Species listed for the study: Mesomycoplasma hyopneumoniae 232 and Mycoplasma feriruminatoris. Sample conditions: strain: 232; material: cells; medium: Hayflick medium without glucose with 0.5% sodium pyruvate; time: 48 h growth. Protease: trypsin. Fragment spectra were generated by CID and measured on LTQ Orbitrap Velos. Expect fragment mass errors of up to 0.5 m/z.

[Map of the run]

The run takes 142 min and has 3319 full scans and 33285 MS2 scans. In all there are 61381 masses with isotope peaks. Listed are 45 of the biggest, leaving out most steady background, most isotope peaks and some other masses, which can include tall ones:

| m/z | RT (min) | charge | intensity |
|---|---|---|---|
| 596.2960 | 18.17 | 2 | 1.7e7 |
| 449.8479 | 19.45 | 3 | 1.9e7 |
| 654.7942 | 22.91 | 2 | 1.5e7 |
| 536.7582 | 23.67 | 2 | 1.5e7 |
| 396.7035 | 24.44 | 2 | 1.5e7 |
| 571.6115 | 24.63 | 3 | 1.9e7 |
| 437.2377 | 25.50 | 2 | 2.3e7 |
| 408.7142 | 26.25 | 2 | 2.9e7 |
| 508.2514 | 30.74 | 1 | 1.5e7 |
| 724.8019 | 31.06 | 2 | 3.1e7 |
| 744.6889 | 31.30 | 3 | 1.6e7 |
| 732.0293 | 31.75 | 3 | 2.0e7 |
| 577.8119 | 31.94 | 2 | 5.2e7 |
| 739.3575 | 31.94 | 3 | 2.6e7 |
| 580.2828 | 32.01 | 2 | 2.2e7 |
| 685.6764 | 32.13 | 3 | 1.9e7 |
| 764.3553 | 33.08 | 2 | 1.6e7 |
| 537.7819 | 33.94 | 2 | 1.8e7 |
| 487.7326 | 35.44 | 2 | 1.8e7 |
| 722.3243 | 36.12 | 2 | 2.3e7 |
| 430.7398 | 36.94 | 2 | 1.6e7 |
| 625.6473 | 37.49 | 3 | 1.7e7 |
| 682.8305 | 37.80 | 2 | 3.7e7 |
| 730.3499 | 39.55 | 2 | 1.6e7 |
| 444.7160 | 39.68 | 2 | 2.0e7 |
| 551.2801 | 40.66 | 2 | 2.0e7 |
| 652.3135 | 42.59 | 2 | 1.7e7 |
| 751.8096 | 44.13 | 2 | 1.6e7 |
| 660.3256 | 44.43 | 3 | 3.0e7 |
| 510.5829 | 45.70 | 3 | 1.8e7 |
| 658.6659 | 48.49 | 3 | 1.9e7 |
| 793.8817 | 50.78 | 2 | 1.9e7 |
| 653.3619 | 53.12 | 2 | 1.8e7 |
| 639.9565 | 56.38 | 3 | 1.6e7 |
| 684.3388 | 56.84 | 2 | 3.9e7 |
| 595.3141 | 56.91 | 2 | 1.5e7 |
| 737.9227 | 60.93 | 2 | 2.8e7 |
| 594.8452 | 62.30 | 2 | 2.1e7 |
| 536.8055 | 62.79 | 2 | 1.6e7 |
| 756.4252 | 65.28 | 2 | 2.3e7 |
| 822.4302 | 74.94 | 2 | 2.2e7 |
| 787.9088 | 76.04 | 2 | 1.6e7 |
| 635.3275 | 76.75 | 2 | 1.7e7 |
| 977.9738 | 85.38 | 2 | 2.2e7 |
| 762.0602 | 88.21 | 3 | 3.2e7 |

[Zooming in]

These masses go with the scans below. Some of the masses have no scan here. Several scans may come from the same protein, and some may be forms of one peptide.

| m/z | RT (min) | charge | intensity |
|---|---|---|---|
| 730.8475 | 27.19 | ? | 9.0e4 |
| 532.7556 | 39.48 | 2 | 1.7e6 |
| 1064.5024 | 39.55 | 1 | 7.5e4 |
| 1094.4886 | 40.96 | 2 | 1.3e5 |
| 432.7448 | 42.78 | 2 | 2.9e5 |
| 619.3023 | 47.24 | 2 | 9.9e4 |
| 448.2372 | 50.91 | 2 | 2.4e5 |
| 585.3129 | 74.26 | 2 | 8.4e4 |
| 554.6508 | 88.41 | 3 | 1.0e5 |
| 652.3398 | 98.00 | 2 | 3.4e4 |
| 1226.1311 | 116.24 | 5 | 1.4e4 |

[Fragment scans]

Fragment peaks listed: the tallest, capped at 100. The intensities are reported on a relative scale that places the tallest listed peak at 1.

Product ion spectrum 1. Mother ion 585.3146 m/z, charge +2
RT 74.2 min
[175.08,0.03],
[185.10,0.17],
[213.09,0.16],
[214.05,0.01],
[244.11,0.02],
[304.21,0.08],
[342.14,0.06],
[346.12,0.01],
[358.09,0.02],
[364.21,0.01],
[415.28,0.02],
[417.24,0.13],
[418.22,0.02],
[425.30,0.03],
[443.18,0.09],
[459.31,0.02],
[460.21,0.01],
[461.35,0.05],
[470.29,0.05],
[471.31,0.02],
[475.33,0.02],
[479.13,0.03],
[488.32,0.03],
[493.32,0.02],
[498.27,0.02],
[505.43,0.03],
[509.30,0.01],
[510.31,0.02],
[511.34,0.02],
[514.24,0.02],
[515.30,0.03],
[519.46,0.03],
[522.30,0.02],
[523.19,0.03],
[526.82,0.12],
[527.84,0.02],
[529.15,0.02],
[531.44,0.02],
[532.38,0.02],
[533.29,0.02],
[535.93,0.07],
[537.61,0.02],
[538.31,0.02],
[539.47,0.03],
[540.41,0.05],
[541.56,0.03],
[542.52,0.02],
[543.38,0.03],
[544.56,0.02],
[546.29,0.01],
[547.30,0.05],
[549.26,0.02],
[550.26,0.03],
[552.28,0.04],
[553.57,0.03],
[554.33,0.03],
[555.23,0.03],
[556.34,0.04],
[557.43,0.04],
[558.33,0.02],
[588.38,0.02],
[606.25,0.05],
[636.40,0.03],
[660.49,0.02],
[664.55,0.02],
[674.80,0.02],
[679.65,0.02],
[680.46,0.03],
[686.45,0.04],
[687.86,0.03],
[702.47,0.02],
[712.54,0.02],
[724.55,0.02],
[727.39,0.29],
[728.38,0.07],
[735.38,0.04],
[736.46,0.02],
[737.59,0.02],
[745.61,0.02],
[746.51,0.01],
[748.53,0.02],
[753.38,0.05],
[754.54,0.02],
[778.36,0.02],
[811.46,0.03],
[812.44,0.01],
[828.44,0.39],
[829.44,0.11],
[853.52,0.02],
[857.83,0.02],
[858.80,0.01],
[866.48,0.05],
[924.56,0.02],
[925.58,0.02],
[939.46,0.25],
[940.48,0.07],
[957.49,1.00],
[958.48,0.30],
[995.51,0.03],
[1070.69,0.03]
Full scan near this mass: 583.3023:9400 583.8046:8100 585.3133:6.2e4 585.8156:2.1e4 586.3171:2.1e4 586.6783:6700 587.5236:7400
Matches:
1. VIETYFLER (prob. 0.99)
Source protein: Ribosomal binding factor A (rbfA, Q5ZZV7, Mesomycoplasma hyopneumoniae)
Identified fragments: {"y7": 957.49, "y6": 828.44, "y7 M+1": 958.48, "y5": 727.39, "y7-H2O": 939.46, "a2": 185.10, "b2": 213.09, "y3": 417.24, "y8-H2O(2+)": 526.82, "y6 M+1": 829.44, "b4": 443.18, "y2": 304.21, "y5 M+1": 728.38, "b3": 342.14, "b7": 866.48, "b5": 606.25, "y4-NH3": 547.30, "b6": 753.38, "b6-H2O": 735.38, "b4-H2O": 425.30, "y8": 1070.69, "b8": 995.51, "y1": 175.08, "y6-NH3": 811.46, "y3 M+1": 418.22, "b5-H2O": 588.38, "b6-H2O M+1": 736.46, "b6 M+1": 754.54, "y6-NH3 M+1": 812.44}

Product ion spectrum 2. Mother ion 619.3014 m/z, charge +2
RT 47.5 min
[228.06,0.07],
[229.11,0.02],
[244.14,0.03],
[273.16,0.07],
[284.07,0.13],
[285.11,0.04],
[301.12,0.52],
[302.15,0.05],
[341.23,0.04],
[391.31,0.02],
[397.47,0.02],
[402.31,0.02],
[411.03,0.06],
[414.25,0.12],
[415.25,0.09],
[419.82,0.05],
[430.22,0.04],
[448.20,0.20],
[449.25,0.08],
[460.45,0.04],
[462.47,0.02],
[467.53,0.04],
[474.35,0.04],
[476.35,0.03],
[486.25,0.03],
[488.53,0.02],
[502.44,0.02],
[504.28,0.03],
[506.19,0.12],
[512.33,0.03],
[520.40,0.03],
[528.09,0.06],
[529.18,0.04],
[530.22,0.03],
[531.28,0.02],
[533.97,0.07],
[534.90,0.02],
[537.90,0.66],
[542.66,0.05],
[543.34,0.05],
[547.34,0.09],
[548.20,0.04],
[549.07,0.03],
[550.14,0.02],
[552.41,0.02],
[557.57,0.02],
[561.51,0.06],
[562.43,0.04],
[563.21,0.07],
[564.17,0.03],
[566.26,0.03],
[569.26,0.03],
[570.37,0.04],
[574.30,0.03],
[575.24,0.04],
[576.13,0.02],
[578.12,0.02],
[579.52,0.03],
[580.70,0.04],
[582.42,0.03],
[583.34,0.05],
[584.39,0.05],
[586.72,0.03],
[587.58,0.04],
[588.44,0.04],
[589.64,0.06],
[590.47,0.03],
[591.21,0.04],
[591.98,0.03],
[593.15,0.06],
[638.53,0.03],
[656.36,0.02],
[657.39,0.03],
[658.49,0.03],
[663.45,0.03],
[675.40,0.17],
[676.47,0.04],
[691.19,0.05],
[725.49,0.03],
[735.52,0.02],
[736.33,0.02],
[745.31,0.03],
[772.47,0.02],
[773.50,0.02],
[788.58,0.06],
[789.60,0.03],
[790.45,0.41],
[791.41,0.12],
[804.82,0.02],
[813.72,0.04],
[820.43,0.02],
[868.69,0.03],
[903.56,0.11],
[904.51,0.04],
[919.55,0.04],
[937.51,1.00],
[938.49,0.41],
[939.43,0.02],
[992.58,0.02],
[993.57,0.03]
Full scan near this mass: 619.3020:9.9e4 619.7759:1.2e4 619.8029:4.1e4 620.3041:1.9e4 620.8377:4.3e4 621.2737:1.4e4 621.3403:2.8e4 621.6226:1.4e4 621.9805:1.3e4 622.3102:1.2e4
Matches:
1. YHFDQSTLAR (prob. 0.99)
Source protein: ABC transporter permease (dppB_2, A0A223MB07, Mesomycoplasma hyopneumoniae)
Identified fragments: {"y8": 937.51, "y9(2+)": 537.90, "b2": 301.12, "y7": 790.45, "y8 M+1": 938.49, "b3": 448.20, "y6": 675.40, "y7 M+1": 791.41, "y5": 547.34, "b3 M+1": 449.25, "a2": 273.16, "b4": 563.21, "y6 M+1": 676.47, "y3-H2O": 341.23, "y5 M+1": 548.20, "b3-H2O": 430.22, "b4 M+1": 564.17, "y6-H2O": 657.39}

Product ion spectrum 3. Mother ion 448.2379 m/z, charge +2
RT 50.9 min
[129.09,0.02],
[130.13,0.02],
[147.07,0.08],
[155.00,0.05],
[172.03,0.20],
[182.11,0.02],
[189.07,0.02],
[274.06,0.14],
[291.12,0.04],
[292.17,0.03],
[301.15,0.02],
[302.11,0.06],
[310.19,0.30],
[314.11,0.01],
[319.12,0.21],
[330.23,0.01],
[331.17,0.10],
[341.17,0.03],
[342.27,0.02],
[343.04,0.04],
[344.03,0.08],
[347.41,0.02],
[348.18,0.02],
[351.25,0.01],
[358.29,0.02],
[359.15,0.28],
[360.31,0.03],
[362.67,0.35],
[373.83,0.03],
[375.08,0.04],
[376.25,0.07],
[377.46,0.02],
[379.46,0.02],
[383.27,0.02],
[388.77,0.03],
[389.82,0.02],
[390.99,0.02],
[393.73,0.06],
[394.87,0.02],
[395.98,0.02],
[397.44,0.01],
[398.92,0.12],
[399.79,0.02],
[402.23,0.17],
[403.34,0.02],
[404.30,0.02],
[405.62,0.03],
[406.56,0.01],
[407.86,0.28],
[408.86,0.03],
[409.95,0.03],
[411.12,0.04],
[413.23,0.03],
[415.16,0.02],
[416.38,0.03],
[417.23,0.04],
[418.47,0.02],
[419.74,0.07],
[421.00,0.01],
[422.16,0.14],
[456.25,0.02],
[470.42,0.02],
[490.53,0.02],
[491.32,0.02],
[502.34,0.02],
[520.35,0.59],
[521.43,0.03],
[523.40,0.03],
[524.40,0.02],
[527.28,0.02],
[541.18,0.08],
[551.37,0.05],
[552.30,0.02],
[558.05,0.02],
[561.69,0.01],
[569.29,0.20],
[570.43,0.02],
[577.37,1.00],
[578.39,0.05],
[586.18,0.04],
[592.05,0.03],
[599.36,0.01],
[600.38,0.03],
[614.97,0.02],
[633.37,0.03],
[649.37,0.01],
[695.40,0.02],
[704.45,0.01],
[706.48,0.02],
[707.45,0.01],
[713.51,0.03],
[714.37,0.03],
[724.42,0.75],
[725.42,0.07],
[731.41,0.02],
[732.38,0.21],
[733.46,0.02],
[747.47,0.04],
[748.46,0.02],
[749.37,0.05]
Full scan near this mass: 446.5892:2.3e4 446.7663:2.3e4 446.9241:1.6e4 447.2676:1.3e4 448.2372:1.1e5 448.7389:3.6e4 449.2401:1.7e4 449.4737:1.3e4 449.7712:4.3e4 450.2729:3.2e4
Matches:
1. GNFGPIYK (prob. 0.95)
Source protein: ABC transporter permease (dppB_2, A0A223MB07, Mesomycoplasma hyopneumoniae)
Identified fragments: {"y5": 577.37, "y6": 724.42, "y4": 520.35, "y6(2+)": 362.67, "y2": 310.19, "b4-NH3": 359.15, "b7-NH3": 732.38, "b3": 319.12, "b6-NH3": 569.29, "b2": 172.03, "y1": 147.07, "y6 M+1": 725.42, "b4": 376.25, "b3-NH3": 302.11, "b2-NH3": 155.00, "b7": 749.37, "y5 M+1": 578.39, "a3": 291.12, "b4-NH3 M+1": 360.31, "y4 M+1": 521.43, "b3-H2O": 301.15, "b6-NH3 M+1": 570.43, "a4": 348.18, "b7-NH3 M+1": 733.46}

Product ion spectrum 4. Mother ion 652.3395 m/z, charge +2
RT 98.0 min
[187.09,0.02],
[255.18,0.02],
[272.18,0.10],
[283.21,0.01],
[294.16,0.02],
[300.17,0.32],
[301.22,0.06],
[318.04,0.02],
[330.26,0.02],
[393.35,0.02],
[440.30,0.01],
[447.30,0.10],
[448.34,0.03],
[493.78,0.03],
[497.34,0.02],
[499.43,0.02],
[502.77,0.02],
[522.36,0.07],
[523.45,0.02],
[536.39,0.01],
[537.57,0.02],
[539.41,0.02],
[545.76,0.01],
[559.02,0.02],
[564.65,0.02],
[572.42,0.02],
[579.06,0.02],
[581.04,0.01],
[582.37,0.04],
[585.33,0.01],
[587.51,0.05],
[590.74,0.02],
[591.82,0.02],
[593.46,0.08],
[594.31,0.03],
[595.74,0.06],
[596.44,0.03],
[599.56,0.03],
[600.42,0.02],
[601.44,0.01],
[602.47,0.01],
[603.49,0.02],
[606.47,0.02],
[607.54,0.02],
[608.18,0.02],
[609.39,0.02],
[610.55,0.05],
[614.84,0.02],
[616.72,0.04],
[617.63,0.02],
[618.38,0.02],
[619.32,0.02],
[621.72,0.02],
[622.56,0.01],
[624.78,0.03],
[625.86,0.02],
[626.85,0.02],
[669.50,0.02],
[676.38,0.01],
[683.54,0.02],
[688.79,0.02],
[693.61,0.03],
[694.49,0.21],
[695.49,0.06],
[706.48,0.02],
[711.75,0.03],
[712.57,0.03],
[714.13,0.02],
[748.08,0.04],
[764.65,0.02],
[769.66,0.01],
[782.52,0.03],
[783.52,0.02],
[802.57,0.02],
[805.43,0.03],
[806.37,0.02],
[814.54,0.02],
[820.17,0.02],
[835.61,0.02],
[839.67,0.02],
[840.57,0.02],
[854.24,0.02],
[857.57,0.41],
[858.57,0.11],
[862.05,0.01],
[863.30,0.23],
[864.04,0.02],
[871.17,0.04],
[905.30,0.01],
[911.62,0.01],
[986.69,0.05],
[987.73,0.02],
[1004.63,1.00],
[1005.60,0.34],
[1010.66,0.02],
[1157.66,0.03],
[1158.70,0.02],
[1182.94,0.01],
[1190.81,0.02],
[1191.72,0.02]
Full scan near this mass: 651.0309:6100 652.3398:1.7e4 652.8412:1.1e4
Matches:
1. LWFYTAEVFK (prob. 0.99)
Source protein: ABC transporter permease (dppB_2, A0A223MB07, Mesomycoplasma hyopneumoniae)
Identified fragments: {"y8": 1004.63, "y7": 857.57, "y8 M+1": 1005.60, "b2": 300.17, "y6": 694.49, "y7 M+1": 858.57, "a2": 272.18, "b3": 447.30, "y5": 593.46, "y4": 522.36, "y6 M+1": 695.49, "b4": 610.55, "y8-H2O": 986.69, "a4": 582.37, "b6": 782.52, "y5 M+1": 594.31, "b9": 1157.66, "b3 M+1": 448.34, "y2": 294.16, "y8-H2O M+1": 987.73, "y4 M+1": 523.45, "b9 M+1": 1158.70}

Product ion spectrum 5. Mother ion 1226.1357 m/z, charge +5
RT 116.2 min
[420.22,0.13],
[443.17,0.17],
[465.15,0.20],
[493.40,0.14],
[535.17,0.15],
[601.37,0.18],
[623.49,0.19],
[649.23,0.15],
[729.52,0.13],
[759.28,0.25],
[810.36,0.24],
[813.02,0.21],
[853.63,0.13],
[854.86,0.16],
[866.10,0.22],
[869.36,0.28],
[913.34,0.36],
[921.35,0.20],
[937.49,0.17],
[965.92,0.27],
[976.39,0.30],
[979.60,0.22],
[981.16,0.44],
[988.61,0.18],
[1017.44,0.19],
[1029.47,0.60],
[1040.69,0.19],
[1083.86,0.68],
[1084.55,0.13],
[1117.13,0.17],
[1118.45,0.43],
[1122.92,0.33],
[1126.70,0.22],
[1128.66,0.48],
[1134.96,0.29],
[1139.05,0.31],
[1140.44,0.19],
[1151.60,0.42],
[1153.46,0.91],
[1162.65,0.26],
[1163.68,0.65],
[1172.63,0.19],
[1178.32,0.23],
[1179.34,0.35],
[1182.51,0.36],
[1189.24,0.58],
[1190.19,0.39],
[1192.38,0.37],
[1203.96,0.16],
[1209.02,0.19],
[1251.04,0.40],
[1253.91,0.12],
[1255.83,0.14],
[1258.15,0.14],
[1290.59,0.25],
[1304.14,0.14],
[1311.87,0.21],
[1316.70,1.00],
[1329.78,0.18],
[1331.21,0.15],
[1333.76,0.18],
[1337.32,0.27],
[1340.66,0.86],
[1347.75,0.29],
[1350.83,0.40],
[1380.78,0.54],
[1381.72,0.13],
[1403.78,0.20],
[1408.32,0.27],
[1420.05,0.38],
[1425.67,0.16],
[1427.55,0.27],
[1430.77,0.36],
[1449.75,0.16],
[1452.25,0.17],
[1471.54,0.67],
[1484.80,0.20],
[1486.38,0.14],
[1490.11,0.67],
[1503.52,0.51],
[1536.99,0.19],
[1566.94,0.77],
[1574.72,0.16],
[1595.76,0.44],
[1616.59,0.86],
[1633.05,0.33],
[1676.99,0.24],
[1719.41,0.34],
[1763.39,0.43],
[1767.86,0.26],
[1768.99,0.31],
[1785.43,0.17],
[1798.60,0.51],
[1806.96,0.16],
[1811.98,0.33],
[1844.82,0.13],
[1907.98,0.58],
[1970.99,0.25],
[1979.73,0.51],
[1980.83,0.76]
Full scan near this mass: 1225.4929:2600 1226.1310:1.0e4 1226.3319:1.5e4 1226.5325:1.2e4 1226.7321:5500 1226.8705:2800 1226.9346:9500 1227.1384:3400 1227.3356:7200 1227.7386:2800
Matches: none found

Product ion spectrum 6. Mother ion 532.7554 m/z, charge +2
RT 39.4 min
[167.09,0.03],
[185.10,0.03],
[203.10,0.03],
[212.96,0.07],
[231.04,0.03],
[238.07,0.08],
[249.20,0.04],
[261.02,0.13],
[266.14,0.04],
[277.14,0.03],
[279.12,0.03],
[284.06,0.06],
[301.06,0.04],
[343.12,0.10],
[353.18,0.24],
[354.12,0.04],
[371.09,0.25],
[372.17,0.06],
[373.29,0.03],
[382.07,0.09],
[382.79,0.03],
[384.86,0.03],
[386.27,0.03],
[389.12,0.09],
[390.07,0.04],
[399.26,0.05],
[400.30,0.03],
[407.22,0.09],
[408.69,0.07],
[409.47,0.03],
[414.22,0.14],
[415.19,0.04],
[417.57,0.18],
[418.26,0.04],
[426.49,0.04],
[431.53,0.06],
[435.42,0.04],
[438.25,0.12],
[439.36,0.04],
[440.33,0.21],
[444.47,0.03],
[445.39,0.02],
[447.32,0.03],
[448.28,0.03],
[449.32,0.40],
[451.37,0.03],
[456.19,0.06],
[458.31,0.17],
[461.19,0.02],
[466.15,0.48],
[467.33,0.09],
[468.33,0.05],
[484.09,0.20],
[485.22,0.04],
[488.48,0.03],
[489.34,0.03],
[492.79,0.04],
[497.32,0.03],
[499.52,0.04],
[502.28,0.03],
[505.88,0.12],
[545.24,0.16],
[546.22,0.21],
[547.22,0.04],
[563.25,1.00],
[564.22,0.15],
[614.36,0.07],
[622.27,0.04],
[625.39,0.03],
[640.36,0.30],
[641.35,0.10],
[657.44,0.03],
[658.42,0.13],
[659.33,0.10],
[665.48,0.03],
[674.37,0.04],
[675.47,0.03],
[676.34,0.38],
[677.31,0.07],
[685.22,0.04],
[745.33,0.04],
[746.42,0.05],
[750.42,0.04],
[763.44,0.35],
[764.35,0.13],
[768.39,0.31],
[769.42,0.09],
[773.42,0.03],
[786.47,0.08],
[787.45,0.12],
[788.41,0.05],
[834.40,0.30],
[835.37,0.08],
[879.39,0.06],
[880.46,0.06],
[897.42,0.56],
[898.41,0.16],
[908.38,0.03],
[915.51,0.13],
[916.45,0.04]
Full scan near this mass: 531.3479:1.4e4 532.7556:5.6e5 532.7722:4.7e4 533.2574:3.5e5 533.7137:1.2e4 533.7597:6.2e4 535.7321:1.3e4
Matches:
1. ETASLRQEM (prob. 0.99)
Identified fragments: {"y4": 563.25, "b8-H2O": 897.42, "y5": 676.34, "y6": 763.44, "b7-H2O": 768.39, "b6-H2O": 640.36, "y7": 834.40, "b4-H2O": 371.09, "y4-NH3": 546.22, "b8(2+)": 458.31, "y4-H2O": 545.24, "y4 M+1": 564.22, "y2-H2O": 261.02, "y6 M+1": 764.35, "b6": 658.42, "b8": 915.51, "b4": 389.12, "y3": 407.22, "b7": 786.47, "y7 M+1": 835.37, "y5 M+1": 677.31, "b3-H2O": 284.06, "b4-H2O M+1": 372.17, "b8 M+1": 916.45, "y4-NH3 M+1": 547.22, "y2": 279.12, "b5": 502.28, "b2": 231.04, "a2": 203.10}

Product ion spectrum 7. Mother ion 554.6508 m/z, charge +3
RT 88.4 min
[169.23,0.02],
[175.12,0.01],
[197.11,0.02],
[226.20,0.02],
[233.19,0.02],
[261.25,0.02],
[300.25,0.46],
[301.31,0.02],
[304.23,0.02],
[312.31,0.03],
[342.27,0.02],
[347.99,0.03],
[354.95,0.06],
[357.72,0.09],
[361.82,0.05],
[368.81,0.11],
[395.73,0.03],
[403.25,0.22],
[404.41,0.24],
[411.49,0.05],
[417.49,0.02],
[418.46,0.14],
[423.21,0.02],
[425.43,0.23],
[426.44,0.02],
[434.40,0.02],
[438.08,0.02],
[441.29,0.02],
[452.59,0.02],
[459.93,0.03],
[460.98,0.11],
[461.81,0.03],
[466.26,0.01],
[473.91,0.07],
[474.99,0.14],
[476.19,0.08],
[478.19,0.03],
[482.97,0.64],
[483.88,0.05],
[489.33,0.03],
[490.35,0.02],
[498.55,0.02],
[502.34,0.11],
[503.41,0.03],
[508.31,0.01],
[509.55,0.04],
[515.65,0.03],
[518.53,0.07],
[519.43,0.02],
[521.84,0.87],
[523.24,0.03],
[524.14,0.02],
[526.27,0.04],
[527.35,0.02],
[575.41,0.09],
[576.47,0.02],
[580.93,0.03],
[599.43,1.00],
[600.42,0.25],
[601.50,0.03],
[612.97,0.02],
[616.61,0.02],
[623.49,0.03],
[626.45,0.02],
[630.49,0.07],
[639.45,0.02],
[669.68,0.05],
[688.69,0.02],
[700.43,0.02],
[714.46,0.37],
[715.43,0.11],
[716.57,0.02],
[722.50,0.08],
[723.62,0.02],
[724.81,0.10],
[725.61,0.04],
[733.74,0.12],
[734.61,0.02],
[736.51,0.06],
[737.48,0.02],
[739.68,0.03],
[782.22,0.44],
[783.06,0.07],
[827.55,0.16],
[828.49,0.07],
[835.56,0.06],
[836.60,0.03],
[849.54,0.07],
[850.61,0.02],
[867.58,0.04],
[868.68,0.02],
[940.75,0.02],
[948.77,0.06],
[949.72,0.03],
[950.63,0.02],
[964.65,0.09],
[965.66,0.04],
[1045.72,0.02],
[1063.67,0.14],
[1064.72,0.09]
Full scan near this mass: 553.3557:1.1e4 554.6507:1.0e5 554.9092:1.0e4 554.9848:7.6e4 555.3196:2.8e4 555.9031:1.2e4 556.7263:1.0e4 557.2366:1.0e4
Matches:
1. VPQLHFLLDPVVER (prob. 0.99)
Source protein: Ribosomal binding factor A (rbfA, Q5ZZV7, Mesomycoplasma hyopneumoniae)
Identified fragments: {"y5": 599.43, "y13(3+)": 521.84, "y5(2+)": 300.25, "y13(2+)": 782.22, "y6": 714.46, "y5 M+1": 600.42, "y3": 403.25, "y7": 827.55, "b8(2+)": 474.99, "b7(2+)": 418.46, "b9": 1063.67, "y12(2+)": 733.74, "y6 M+1": 715.43, "y4": 502.34, "y6(2+)": 357.72, "b9 M+1": 1064.72, "b5": 575.41, "b6": 722.50, "y7 M+1": 828.49, "b11(2+)": 630.49, "b8": 948.77, "b7": 835.56, "b6(2+)": 361.82, "y11(2+)": 669.68, "b7 M+1": 836.60, "b10(2+)": 580.93, "b8 M+1": 949.72, "y4 M+1": 503.41, "y10(2+)": 612.97, "b6 M+1": 723.62, "a2": 169.23, "y8": 940.75, "b5 M+1": 576.47}

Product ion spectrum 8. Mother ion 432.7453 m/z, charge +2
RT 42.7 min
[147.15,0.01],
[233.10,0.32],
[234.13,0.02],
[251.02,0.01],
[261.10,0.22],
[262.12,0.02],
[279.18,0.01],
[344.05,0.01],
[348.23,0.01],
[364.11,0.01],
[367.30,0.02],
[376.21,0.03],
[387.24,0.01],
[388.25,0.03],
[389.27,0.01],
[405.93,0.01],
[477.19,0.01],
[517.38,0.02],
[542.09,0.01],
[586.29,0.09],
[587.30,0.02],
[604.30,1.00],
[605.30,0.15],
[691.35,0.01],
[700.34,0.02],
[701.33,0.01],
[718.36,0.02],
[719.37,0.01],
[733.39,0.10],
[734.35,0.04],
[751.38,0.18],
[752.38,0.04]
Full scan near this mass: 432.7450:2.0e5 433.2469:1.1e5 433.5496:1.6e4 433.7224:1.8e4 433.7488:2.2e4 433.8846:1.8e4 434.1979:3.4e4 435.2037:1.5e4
Matches:
1. IFSEIQK (prob. 0.98)
Source protein: Ribosomal binding factor A (rbfA, Q5ZZV7, Mesomycoplasma hyopneumoniae)
Identified fragments: {"y5": 604.30, "a2": 233.10, "b2": 261.10, "y6": 751.38, "y5 M+1": 605.30, "y6-H2O": 733.39, "y5-H2O": 586.29, "y6 M+1": 752.38, "y6(2+)": 376.21, "y3": 388.25, "y4": 517.38, "y6-H2O(2+)": 367.30, "b6": 718.36, "b6-H2O": 700.34, "y1": 147.15, "b4": 477.19, "b6 M+1": 719.37}

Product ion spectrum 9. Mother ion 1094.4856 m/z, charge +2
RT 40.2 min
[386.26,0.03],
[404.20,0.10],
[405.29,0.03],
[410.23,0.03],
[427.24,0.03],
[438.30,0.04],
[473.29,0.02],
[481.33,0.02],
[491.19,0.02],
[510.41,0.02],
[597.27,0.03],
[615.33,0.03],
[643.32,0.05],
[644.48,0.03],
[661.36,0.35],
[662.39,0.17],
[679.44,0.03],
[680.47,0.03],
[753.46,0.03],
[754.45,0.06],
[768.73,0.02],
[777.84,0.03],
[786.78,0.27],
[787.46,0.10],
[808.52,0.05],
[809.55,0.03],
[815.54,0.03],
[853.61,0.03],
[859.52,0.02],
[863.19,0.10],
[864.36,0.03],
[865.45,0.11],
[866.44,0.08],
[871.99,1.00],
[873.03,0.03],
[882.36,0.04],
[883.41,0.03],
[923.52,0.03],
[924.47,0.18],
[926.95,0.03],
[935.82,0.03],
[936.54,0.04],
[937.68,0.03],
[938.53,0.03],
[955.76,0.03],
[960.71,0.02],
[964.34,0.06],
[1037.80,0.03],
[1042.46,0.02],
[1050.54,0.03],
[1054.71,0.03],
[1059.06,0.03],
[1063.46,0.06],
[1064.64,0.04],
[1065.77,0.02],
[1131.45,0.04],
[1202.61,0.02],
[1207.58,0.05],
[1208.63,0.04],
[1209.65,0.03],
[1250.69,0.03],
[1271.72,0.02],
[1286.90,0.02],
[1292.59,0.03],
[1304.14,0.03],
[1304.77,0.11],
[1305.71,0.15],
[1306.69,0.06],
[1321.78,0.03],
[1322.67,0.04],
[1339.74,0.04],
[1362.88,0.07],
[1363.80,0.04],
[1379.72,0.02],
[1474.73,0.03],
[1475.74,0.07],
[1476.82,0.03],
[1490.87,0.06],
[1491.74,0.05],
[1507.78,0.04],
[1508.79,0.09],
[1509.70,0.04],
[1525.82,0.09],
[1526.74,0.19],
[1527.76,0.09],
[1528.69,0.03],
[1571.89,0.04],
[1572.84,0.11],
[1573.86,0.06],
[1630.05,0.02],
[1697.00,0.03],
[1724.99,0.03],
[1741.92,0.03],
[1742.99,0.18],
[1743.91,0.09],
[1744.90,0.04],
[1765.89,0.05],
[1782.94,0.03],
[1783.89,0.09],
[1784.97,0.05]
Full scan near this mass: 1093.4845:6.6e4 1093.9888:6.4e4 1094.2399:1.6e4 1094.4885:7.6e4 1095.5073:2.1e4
Matches: no reliable match

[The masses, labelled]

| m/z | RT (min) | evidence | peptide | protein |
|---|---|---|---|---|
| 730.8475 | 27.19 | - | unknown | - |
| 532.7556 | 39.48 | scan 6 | ETASLRQEM | - |
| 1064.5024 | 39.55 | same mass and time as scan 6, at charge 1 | ETASLRQEM | - |
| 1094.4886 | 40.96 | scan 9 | unknown | - |
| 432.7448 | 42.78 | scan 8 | IFSEIQK | rbfA |
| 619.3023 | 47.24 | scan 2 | YHFDQSTLAR | ABC transporter permease (A0A223MB07) |
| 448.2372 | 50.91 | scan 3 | GNFGPIYK | ABC transporter permease (A0A223MB07) |
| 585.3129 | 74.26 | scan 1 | VIETYFLER | rbfA |
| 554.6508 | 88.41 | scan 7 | VPQLHFLLDPVVER | rbfA |
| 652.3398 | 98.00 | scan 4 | LWFYTAEVFK | ABC transporter permease (A0A223MB07) |
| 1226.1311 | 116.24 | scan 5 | unknown | - |

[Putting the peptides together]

- Scans 1, 7 and 8: 3 peptides of Ribosomal binding factor A (rbfA, Q5ZZV7, Mesomycoplasma hyopneumoniae). These scans cover residues 19-27, 81-94 and 101-107 of its 109 residues.
- Scans 2, 3 and 4: 3 peptides of ABC transporter permease (dppB_2, A0A223MB07, Mesomycoplasma hyopneumoniae). These scans cover residues 60-87 of its 346 residues.